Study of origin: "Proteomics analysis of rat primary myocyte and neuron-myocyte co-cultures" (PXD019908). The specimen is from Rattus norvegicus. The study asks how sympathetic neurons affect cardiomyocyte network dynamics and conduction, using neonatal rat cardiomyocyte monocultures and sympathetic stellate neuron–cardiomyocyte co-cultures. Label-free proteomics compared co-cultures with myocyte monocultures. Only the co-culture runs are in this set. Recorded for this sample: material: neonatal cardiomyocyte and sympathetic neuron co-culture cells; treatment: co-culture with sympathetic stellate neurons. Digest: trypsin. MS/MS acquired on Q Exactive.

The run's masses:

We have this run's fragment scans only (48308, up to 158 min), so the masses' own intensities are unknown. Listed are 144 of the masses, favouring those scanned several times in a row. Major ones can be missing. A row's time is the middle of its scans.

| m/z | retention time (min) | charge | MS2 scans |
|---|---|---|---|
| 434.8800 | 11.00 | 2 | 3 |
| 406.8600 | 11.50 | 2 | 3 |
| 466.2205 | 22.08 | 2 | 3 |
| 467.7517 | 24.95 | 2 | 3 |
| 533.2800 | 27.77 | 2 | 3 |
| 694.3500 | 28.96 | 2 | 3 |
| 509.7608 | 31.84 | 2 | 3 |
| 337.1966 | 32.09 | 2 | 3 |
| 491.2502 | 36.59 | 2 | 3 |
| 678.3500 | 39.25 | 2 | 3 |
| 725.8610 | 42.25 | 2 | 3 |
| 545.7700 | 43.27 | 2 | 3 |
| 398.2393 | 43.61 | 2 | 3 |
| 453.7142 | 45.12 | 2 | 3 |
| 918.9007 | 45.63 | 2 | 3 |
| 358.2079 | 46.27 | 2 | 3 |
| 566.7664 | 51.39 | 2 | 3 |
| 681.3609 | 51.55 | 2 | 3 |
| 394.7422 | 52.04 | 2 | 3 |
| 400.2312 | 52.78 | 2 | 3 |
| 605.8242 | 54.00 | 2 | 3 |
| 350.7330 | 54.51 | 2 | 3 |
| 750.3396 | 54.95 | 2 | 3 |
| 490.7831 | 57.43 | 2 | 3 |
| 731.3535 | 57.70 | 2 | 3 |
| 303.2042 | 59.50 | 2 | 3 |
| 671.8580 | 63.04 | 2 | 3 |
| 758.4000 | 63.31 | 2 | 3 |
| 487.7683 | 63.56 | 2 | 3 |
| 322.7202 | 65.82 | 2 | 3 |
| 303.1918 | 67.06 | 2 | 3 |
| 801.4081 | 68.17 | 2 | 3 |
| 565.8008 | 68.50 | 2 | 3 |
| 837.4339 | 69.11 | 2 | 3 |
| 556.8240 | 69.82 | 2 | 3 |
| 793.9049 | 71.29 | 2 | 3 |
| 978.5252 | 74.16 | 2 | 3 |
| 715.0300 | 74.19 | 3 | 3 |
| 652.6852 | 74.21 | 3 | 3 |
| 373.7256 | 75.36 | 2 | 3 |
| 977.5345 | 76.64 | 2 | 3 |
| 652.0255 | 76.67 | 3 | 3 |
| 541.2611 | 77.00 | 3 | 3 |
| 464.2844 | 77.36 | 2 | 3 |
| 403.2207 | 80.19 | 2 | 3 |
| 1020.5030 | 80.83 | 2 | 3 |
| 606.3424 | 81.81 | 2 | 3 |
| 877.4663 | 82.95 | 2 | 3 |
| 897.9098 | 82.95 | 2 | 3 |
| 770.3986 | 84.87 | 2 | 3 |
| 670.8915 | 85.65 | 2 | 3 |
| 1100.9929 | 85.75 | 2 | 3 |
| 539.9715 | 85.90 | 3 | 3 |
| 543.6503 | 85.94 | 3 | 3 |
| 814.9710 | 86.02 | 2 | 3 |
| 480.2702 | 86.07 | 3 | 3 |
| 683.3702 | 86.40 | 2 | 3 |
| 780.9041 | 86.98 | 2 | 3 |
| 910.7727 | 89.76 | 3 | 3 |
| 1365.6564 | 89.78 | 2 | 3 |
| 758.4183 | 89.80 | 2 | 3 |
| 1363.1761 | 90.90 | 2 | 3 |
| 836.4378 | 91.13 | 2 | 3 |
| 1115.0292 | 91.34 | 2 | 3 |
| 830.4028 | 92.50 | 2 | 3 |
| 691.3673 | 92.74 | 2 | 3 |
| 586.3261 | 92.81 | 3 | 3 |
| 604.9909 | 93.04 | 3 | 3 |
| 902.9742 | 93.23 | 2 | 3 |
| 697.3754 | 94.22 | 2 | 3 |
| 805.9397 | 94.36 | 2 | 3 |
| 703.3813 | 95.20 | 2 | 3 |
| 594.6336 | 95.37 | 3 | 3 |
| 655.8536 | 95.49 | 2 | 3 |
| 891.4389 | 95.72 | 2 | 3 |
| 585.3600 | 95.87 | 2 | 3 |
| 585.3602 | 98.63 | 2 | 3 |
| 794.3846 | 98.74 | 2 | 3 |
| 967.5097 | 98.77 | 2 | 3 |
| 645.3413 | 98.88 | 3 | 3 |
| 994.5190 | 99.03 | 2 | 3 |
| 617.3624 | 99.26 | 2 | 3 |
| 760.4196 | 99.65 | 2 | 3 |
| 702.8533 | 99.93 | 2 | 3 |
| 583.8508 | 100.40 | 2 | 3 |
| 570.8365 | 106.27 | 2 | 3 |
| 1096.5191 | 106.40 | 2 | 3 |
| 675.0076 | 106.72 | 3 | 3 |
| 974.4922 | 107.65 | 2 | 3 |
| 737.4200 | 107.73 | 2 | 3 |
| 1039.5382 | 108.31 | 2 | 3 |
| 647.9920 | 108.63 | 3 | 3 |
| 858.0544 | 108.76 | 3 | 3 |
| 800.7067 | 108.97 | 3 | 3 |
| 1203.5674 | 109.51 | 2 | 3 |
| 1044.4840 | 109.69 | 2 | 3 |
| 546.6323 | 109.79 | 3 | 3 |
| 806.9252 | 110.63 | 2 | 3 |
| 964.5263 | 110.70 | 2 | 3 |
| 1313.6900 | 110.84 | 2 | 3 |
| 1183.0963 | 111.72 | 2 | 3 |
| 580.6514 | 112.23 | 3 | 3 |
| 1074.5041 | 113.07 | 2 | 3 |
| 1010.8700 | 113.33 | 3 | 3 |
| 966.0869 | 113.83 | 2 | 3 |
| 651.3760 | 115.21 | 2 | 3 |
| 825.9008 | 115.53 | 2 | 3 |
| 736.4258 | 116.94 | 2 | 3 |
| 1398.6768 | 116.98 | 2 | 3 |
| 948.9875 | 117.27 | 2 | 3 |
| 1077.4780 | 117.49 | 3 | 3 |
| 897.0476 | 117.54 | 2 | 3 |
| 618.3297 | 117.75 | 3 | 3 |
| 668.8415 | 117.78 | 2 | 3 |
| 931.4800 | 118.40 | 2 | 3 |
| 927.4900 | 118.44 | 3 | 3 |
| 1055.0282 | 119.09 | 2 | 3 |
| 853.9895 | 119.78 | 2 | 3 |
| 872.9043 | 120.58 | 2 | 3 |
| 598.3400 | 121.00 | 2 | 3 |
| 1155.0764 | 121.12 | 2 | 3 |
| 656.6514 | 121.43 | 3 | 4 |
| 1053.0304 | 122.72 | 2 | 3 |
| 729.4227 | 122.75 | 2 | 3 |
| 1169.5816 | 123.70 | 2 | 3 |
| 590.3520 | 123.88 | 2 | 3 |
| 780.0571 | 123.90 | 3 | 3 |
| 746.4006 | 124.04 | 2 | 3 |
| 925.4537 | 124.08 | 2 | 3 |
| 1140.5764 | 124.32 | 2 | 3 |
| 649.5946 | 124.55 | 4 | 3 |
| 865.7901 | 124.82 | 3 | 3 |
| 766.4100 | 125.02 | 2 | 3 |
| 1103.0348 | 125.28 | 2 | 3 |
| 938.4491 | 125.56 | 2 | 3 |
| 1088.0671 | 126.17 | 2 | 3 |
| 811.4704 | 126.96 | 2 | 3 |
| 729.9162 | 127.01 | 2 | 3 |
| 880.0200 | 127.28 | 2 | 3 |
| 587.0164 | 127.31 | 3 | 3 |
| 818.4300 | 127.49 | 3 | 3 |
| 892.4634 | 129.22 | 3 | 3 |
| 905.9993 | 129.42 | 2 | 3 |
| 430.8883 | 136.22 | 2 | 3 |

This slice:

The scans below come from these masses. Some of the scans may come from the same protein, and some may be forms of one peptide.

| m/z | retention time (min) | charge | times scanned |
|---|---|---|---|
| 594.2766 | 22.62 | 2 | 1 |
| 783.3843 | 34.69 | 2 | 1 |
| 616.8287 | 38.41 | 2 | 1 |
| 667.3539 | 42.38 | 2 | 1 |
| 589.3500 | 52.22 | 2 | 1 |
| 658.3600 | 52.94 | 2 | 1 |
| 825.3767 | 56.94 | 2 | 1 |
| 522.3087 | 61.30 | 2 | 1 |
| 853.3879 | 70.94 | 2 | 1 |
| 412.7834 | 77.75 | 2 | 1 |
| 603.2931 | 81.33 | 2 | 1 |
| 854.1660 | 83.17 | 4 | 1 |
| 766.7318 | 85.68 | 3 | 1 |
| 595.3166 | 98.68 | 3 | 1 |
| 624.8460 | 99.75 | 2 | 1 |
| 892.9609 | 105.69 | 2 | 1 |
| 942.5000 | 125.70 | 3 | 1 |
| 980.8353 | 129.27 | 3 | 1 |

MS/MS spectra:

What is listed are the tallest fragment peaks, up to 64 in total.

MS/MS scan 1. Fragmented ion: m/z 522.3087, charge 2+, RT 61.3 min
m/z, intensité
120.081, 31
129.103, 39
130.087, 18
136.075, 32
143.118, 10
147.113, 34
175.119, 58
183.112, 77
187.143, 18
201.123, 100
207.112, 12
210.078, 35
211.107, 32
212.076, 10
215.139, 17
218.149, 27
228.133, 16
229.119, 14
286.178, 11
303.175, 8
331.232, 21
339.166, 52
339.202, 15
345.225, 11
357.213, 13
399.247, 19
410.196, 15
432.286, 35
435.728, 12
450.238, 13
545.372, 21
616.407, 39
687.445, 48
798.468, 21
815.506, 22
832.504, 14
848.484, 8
Ions assigned:
147.113  y_1
218.149  y_2
331.232  y_3
432.286  y_4
545.372  y_5
616.407  y_6
687.445  y_7
815.506  y_8
229.119  b_2
129.103  y_1-H2O
130.087  y_1-NH3
798.468  y_8-NH3
399.247  y_8-H2O++
211.107  b_2-H2O
339.166  b_3-H2O
410.196  b_4-H2O
201.123  a_2
215.139  internal LT
286.178  internal ALT
357.213  internal AALT
Hits: {"EVQAALTLAK": "99%"}
Protein: 3-hydroxyacyl-CoA dehydrogenase type-2 (Hsd17b10, O70351)

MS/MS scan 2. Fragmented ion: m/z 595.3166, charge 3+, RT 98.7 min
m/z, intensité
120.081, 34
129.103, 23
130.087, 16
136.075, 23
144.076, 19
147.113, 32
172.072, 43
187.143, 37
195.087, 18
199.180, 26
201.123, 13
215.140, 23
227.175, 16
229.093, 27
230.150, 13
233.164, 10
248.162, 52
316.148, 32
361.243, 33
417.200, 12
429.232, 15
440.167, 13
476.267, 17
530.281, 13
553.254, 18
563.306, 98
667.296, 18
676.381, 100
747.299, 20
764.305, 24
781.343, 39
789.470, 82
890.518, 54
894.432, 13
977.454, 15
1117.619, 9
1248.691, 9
Ions assigned:
147.113  y_1
248.162  y_2
361.243  y_3
476.267  y_4
563.306  y_5
676.381  y_6
789.470  y_7
890.518  y_8
1248.691  y_11
172.072  b_2
229.093  b_3
667.296  b_7
781.343  b_8
894.432  b_9
129.103  y_1-H2O
130.087  y_1-NH3
230.150  y_2-H2O
764.305  b_8-NH3
977.454  b_10-H2O
144.076  a_2
187.143  internal IT-CO
195.087  internal GH
199.180  internal LL-CO
201.123  internal LS
215.140  internal IT
227.175  internal LL
316.148  internal LSD
417.200  internal SDLT
429.232  internal LLSD
Hits: {"NGGLGHMNITLLSDLTK": "99%"}
Protein: Thioredoxin-dependent peroxide reductase, mitochondrial (Prdx3, Q9Z0V6)

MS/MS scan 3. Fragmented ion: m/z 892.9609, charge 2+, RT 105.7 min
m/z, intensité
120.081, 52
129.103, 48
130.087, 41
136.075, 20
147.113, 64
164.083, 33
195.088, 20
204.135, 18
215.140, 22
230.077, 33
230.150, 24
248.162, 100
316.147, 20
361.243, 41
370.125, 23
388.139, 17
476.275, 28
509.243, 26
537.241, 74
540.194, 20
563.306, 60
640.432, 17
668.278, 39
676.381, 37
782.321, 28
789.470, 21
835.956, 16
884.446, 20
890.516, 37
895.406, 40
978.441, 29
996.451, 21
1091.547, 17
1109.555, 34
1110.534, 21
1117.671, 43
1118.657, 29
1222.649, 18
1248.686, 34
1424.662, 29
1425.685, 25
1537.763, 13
Relative to scan 2, this peptide measures about 0.98 Da heavier. Recurring here: that scan's y_2, y_3, y_4, y_5, y_6, y_7, y_8 and y_11. Shifted by that mass: scan 2's b_3 to 230.077, b_7 to 668.278, b_8 to 782.321, b_9 to 895.406.
Ions assigned:
147.113  y_1
248.162  y_2
361.243  y_3
476.275  y_4
563.306  y_5
676.381  y_6
789.470  y_7
890.516  y_8
1248.686  y_11
230.077  b_3
537.241  b_6
668.278  b_7
782.321  b_8
895.406  b_9
996.451  b_10
1109.555  b_11
1424.662  b_14
1537.763  b_15
129.103  y_1-H2O
130.087  y_1-NH3
230.150  y_2-H2O
978.441  b_10-H2O
1091.547  b_11-H2O
509.243  a_6
884.446  precursor-NH3++
195.088  internal GH
215.140  internal IT
316.147  internal LSD
Hits: {"N[+0.9840]GGLGHMNITLLSDLTK": "98%"}
Protein: Thioredoxin-dependent peroxide reductase, mitochondrial (Prdx3, Q9Z0V6)

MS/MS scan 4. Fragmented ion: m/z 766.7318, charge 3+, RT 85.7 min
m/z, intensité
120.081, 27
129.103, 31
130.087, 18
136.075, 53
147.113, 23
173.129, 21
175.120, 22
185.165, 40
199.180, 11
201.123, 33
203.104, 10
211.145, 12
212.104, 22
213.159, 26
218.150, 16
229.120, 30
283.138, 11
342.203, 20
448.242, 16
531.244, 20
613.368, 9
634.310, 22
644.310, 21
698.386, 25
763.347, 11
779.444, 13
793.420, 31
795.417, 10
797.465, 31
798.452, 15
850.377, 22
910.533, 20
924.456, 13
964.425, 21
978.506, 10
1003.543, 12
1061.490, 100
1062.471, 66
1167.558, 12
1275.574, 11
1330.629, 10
Ions assigned:
147.113  y_1
218.150  y_2
448.242  y_4
634.310  y_6
763.347  y_7
850.377  y_8
964.425  y_9
1061.490  y_10
531.244  y_10++
1275.574  y_12
213.159  b_2
698.386  b_8
797.465  b_9
910.533  b_10
129.103  y_1-H2O
130.087  y_1-NH3
201.123  y_2-NH3
779.444  b_9-H2O
185.165  a_2
212.104  internal PN
229.120  internal LD
342.203  internal LLD
Hits: {"LVGQGATAVLLDVPNSEGETEAK": "99%"}
Protein: 3-hydroxyacyl-CoA dehydrogenase type-2 (Hsd17b10, O70351)

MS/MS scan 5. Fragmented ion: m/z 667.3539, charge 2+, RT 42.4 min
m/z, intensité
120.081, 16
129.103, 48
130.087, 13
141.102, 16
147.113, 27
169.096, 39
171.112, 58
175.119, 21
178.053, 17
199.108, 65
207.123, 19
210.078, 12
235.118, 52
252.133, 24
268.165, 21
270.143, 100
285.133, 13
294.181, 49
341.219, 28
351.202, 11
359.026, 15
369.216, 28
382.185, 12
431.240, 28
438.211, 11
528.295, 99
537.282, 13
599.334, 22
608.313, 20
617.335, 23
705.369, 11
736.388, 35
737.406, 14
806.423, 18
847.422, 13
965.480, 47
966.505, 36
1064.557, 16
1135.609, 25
Ions assigned:
147.113  y_1
294.181  y_2
431.240  y_3
528.295  y_4
599.334  y_5
736.388  y_6
965.480  y_8
1064.557  y_9
1135.609  y_10
199.108  b_2
270.143  b_3
369.216  b_4
806.423  b_8
129.103  y_1-H2O
130.087  y_1-NH3
847.422  y_7-NH3
608.313  y_11-NH3++
252.133  b_3-H2O
351.202  b_4-H2O
171.112  a_2
341.219  a_4
141.102  internal PA-CO
169.096  internal PA
207.123  internal PH-CO
235.118  internal PH
268.165  internal PAV
382.185  internal PHF
438.211  internal TQHA
120.081  imm(F)
Hits: {"TPAVTQHAPHFK": "99%"}
Protein: Thioredoxin-dependent peroxide reductase, mitochondrial (Prdx3, Q9Z0V6)

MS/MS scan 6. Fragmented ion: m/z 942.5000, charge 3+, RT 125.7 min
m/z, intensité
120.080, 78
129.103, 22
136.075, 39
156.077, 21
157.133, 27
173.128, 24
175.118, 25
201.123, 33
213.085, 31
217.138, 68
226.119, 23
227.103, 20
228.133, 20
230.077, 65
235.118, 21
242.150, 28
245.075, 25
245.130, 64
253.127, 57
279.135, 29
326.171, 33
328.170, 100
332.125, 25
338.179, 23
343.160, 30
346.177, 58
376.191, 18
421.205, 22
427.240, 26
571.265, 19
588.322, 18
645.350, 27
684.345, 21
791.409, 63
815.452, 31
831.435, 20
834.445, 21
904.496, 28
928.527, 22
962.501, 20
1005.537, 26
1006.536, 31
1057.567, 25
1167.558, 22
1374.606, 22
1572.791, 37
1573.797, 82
Ions assigned:
175.118  y_1
338.179  y_2
588.322  y_4
645.350  y_5
815.452  y_7
928.527  y_8
1057.567  y_9
1572.791  y_14
245.130  b_2
346.177  b_3
834.445  y_15-H2O++
328.170  b_3-H2O
427.240  b_4-H2O
217.138  a_2
228.133  internal AVG
242.150  internal LGA
326.171  internal PDL
136.075  imm(Y)
1573.797  y_14 M+1
Hits: {"MLTVLGAQPDLLSAEDLELAVGHLYR isolated at M+1": "85%"}
Protein: MMS19 nucleotide excision repair protein (Mms19, M0R6T4)

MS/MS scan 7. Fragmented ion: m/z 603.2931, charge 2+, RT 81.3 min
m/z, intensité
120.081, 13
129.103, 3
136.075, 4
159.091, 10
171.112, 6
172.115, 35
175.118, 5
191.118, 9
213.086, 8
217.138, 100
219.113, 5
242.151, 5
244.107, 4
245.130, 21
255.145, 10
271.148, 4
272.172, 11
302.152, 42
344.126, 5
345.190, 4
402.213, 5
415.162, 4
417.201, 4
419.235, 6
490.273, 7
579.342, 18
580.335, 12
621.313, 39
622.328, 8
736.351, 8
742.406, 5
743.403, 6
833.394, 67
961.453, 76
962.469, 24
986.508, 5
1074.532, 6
Ions assigned:
175.118  y_1
736.351  y_5
833.394  y_6
417.201  y_6++
961.453  y_7
1074.532  y_8
245.130  b_2
217.138  a_2
345.190  a_3
242.151  internal LQ
Hits: {"MLQPEERM[+15.9949]R": "55%"}
Protein: RCG23711 (rCG_23711, A6JWC8), if the peptide is right

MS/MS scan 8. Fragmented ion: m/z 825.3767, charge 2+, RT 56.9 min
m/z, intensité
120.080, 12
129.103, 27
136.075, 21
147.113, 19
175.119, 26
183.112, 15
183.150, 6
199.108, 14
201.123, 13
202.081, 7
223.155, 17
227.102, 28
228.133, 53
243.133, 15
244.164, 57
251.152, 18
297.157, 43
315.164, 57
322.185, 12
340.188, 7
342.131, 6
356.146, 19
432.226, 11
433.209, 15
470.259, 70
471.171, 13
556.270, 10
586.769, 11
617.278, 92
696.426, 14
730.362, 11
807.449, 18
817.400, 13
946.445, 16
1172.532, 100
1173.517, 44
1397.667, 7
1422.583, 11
Ions assigned:
147.113  y_1
617.278  y_5
730.362  y_6
817.400  y_7
946.445  y_8
1172.532  y_10
586.769  y_10++
228.133  b_2
315.164  b_3
129.103  y_1-H2O
297.157  b_3-H2O
183.112  internal SL-H2O
199.108  internal PE-CO
201.123  internal SL
202.081  internal NS
227.102  internal PE
342.131  internal PDE
356.146  internal PEE
471.171  internal PDEE
136.075  imm(Y)
Hits: {"INSYPEESLPDEEK": "99%"}
Protein: Mitogen-activated protein kinase kinase kinase kinase (Map4k5, A0A8I6AJ75)

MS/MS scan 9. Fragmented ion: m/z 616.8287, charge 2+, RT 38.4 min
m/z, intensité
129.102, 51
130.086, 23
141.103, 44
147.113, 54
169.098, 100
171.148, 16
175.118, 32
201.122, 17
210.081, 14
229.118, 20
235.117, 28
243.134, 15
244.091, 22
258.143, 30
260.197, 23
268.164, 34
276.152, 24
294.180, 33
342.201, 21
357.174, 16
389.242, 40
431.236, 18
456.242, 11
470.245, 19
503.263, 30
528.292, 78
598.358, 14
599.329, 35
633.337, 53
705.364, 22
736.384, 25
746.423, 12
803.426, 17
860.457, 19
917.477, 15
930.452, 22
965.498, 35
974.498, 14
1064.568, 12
Against scan 5, this peptide measures about 101.05 Da lighter. Shared peaks include scan 5's y_1, y_2, y_3, y_4, y_5, y_6, y_8 and y_9. Moved by the same mass: scan 5's b_3 to 169.098 (b_2 here), b_4 to 268.164 (b_3 here), b_8 to 705.364 (b_7 here).
Ions assigned:
147.113  y_1
294.180  y_2
431.236  y_3
528.292  y_4
599.329  y_5
736.384  y_6
965.498  y_8
1064.568  y_9
169.098  b_2
268.164  b_3
705.364  b_7
470.245  b_9++
129.102  y_1-H2O
130.086  y_1-NH3
141.103  a_2
201.122  internal VT
235.117  internal PH
Hits: {"PAVTQHAPHFK": "99%"}
Protein: Thioredoxin-dependent peroxide reductase, mitochondrial (Prdx3, Q9Z0V6)

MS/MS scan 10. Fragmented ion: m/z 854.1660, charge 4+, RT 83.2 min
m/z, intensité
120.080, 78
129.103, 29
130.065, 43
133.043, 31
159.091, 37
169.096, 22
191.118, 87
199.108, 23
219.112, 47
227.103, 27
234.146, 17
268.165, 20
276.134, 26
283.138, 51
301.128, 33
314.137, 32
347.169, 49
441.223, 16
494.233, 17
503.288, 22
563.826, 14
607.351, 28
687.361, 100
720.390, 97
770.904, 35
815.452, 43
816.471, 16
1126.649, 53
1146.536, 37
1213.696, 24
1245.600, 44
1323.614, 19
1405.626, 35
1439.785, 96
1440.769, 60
Ions assigned:
234.146  y_2
503.288  y_5
687.361  y_7
815.452  y_8
1126.649  y_11
563.826  y_11++
1213.696  y_12
607.351  y_12++
1439.785  y_14
720.390  y_14++
770.904  y_15++
219.112  b_2
347.169  b_3
494.233  b_4
1146.536  b_10
1245.600  b_11
1405.626  b_12
129.103  y_1-H2O
191.118  a_2
169.096  internal PA
199.108  internal TP
227.103  internal PE
276.134  internal FQ
283.138  internal PAN
301.128  internal NW
314.137  internal PES
120.080  imm(F)
133.043  imm(C(cam))
159.091  imm(W)
Hits: {"AFQFVETHGEVC[+57.0215]PANWTPESPTIKPSPTASK": "90%"}
Protein: Thioredoxin-dependent peroxide reductase, mitochondrial (Prdx3, Q9Z0V6)

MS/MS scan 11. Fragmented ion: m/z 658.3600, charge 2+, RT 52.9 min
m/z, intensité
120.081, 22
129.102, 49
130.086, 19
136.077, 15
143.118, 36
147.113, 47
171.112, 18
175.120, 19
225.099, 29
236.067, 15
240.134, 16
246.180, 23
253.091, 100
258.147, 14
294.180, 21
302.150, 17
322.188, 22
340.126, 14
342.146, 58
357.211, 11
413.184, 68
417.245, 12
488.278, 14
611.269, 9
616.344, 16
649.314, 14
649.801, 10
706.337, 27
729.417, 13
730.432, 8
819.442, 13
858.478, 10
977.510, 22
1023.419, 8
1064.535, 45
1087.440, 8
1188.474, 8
Ions assigned:
147.113  y_1
246.180  y_2
417.245  y_4
488.278  y_5
616.344  y_6
729.417  y_7
858.478  y_8
171.112  b_2
258.147  b_3
129.102  y_1-H2O
130.086  y_1-NH3
240.134  b_3-H2O
143.118  a_2
Hits: {"GISAQEIQAGNVK isolated at M+1": "99%"}
Protein: Xin actin-binding repeat-containing protein 2 (Xirp2, Q71LX6)

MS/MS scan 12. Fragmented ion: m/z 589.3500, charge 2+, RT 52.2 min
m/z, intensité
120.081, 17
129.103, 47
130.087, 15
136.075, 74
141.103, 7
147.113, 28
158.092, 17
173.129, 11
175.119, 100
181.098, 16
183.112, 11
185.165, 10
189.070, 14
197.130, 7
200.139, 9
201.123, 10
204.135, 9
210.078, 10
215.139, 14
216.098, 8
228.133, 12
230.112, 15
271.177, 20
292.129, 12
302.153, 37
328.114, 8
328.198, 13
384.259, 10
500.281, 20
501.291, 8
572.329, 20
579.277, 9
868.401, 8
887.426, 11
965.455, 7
Ions assigned: -
Hits: no confident match

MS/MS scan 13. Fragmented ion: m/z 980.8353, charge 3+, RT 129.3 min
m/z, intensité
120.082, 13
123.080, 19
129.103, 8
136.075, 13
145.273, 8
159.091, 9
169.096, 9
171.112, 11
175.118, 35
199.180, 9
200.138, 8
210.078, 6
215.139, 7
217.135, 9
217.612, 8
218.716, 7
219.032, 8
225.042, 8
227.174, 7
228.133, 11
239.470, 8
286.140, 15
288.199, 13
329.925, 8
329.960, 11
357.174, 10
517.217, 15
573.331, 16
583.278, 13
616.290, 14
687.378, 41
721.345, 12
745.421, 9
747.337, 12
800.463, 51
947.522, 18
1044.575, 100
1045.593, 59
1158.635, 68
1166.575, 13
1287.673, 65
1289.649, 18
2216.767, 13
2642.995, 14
Ions assigned:
175.118  y_1
288.199  y_2
573.331  y_5
687.378  y_6
800.463  y_7
947.522  y_8
1044.575  y_9
1158.635  y_10
1287.673  y_11
171.112  b_2
286.140  b_3
583.278  b_6
1166.575  b_11
721.345  b_13++
169.096  internal PA
200.138  internal VQ-CO
228.133  internal VQ
357.174  internal IEN
120.082  imm(F)
136.075  imm(Y)
Hits: {"LGDPAEYAHLVQM[+15.9949]VIENPFLNGEVIR": "99%"}
Protein: 3-hydroxyacyl-CoA dehydrogenase type-2 (Hsd17b10, O70351)

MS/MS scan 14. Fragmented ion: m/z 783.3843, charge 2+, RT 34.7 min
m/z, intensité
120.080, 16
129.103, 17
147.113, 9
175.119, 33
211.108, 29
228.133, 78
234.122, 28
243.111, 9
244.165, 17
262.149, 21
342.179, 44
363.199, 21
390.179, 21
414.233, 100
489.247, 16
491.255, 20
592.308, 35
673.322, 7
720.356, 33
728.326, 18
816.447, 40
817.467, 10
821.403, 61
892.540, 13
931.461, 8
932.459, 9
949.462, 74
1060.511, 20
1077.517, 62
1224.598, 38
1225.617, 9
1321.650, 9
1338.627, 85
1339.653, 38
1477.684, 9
Ions assigned:
175.119  y_1
262.149  y_2
363.199  y_3
491.255  y_4
592.308  y_5
720.356  y_6
821.403  y_7
949.462  y_8
1077.517  y_9
1224.598  y_10
1338.627  y_11
228.133  b_2
342.179  b_3
489.247  b_4
931.461  y_8-H2O
932.459  y_8-NH3
1060.511  y_9-NH3
211.108  b_2-NH3
728.326  b_6-NH3
120.080  imm(F)
Hits: {"VQNFQQTQTQTSR": "99%"}
Protein: Xin actin-binding repeat-containing protein 2 (Xirp2, Q71LX6)

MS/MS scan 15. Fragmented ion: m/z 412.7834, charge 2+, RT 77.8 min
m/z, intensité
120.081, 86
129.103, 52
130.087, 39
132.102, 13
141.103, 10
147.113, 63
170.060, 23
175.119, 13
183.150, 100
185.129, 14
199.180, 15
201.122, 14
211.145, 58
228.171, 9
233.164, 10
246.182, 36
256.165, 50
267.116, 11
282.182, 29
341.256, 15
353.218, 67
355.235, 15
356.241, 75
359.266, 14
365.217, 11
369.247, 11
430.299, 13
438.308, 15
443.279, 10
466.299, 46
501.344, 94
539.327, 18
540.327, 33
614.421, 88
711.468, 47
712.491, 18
Ions assigned:
147.113  y_1
246.182  y_2
359.266  y_3
430.299  y_4
501.344  y_5
614.421  y_6
711.468  y_7
356.241  y_7++
211.145  b_2
466.299  b_5
129.103  y_1-H2O
130.087  y_1-NH3
228.171  y_2-H2O
341.256  y_3-H2O
183.150  a_2
438.308  a_5
185.129  internal LA
256.165  internal LAA
282.182  internal PLA
353.218  internal PLAA
355.235  internal AAIV
369.247  internal LAAI
Hits: {"LPLAAIVK": "99%"}
Protein: Metastasis-associated gene family, member 2 (Mta2, B2GV01)

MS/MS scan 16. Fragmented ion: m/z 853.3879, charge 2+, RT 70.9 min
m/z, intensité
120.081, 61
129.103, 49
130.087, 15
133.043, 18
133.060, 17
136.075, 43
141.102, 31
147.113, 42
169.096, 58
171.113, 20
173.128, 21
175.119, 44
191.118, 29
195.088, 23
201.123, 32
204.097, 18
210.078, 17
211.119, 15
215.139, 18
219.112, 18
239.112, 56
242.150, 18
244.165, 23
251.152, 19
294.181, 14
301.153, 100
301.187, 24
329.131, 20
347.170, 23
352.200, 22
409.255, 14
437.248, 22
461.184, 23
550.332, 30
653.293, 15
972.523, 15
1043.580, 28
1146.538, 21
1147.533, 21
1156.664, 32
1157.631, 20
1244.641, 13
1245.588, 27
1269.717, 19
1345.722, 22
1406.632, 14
Compared with scan 10, this peptide measures about 1707.87 Da lighter. Recurring here: that scan's b_2, b_3, b_10 and b_11.
Ions assigned:
133.060  y_1
204.097  y_2
301.153  y_3
461.184  y_4
219.112  b_2
347.170  b_3
1146.538  b_10
1245.588  b_11
191.118  a_2
120.081  imm(F)
133.043  imm(C(cam))
1147.533  b_10 M+1
Hits: {"AFQFVETHGEVC[+57.0215]PAN": "99%"}
Protein: Thioredoxin-dependent peroxide reductase, mitochondrial (Prdx3, Q9Z0V6)

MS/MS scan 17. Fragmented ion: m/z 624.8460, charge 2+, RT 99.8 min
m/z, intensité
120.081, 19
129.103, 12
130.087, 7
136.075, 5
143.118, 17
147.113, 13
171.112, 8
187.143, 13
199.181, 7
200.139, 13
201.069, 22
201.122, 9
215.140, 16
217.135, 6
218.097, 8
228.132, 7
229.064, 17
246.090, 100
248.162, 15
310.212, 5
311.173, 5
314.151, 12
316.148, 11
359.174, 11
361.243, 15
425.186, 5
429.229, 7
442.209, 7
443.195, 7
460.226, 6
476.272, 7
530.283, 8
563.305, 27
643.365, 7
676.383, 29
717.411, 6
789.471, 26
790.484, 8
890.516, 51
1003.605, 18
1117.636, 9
Against scan 2, the neutral mass is about 535.25 Da lighter. Shared peaks include that scan's y_1, y_2, y_3, y_4, y_5, y_6, y_7 and y_8. Moved by the same mass: scan 2's b_8 to 246.090 (b_2 here), b_9 to 359.174 (b_3 here).
Ions assigned:
147.113  y_1
248.162  y_2
361.243  y_3
476.272  y_4
563.305  y_5
676.383  y_6
789.471  y_7
890.516  y_8
1003.605  y_9
1117.636  y_10
246.090  b_2
359.174  b_3
460.226  b_4
129.103  y_1-H2O
130.087  y_1-NH3
229.064  b_2-NH3
442.209  b_4-H2O
443.195  b_4-NH3
218.097  a_2
187.143  internal IT-CO
200.139  internal NI-CO
201.122  internal LS
215.140  internal IT
228.132  internal NI
316.148  internal LSD
Hits: {"MNITLLSDLTK": "99%"}
Protein: Thioredoxin-dependent peroxide reductase, mitochondrial (Prdx3, Q9Z0V6)

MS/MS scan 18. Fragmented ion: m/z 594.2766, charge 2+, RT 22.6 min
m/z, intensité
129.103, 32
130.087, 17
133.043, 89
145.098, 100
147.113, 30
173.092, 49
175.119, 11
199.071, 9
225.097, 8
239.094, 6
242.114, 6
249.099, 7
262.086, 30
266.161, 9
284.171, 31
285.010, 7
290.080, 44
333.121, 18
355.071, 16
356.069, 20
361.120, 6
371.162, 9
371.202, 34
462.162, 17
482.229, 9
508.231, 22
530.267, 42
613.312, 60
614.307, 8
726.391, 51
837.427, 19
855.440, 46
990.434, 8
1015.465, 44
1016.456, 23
Ions assigned:
147.113  y_1
284.171  y_2
371.202  y_3
613.312  y_5
726.391  y_6
855.440  y_7
1015.465  y_8
508.231  y_8++
173.092  b_2
333.121  b_3
462.162  b_4
129.103  y_1-H2O
130.087  y_1-NH3
266.161  y_2-H2O
482.229  y_4-NH3
837.427  y_7-H2O
145.098  a_2
225.097  internal SH
262.086  internal C[+57.0215]E-CO
290.080  internal C[+57.0215]E
361.120  internal AC[+57.0215]E
133.043  imm(C(cam))
Hits: {"TAC[+57.0215]EINQSHK": "99%"}
Protein: Xin actin-binding repeat-containing protein 2 (Xirp2, Q71LX6)

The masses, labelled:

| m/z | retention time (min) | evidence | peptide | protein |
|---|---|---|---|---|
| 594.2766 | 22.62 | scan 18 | TAC[+57.0215]EINQSHK | Xirp2 |
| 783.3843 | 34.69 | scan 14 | VQNFQQTQTQTSR | Xirp2 |
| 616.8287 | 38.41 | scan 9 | PAVTQHAPHFK | Prdx3 |
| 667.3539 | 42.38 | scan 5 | TPAVTQHAPHFK | Prdx3 |
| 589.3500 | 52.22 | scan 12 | unknown | - |
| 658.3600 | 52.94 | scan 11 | GISAQEIQAGNVK isolated at M+1 | Xirp2 |
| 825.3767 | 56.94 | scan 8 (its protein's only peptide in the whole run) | INSYPEESLPDEEK | Map4k5 (rests on one peptide) |
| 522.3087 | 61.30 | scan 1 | EVQAALTLAK | Hsd17b10 |
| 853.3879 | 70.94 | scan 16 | AFQFVETHGEVC[+57.0215]PAN | Prdx3 |
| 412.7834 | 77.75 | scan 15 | LPLAAIVK | Mta2 |
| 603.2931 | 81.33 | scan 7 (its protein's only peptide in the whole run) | MLQPEERM[+15.9949]R (uncertain) | RCG23711 (A6JWC8), if the peptide is right (rests on one peptide) |
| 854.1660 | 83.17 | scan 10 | AFQFVETHGEVC[+57.0215]PANWTPESPTIKPSPTASK | Prdx3 |
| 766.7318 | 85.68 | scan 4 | LVGQGATAVLLDVPNSEGETEAK | Hsd17b10 |
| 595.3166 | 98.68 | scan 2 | NGGLGHMNITLLSDLTK | Prdx3 |
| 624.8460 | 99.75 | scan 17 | MNITLLSDLTK | Prdx3 |
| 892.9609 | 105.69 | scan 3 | N[+0.9840]GGLGHMNITLLSDLTK | Prdx3 |
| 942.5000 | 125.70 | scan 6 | MLTVLGAQPDLLSAEDLELAVGHLYR isolated at M+1 | Mms19 |
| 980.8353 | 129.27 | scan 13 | LGDPAEYAHLVQM[+15.9949]VIENPFLNGEVIR | Hsd17b10 |

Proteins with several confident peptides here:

- Scans 1, 4 and 13: 3 peptides of 3-hydroxyacyl-CoA dehydrogenase type-2 (Hsd17b10, O70351). These scans cover residues 30-52, 70-79 and 227-252 of its 261 residues.
- Scans 2, 3, 5, 9, 10, 16 and 17: 6 peptides of Thioredoxin-dependent peroxide reductase, mitochondrial (Prdx3, Q9Z0V6). These scans cover residues 63-74, 151-167 and 219-249 of its 257 residues.
- Scans 11, 14 and 18: 3 peptides of Xin actin-binding repeat-containing protein 2 (Xirp2, Q71LX6). These scans cover residues 811-823, 2430-2439 and 2624-2636 of its 3302 residues.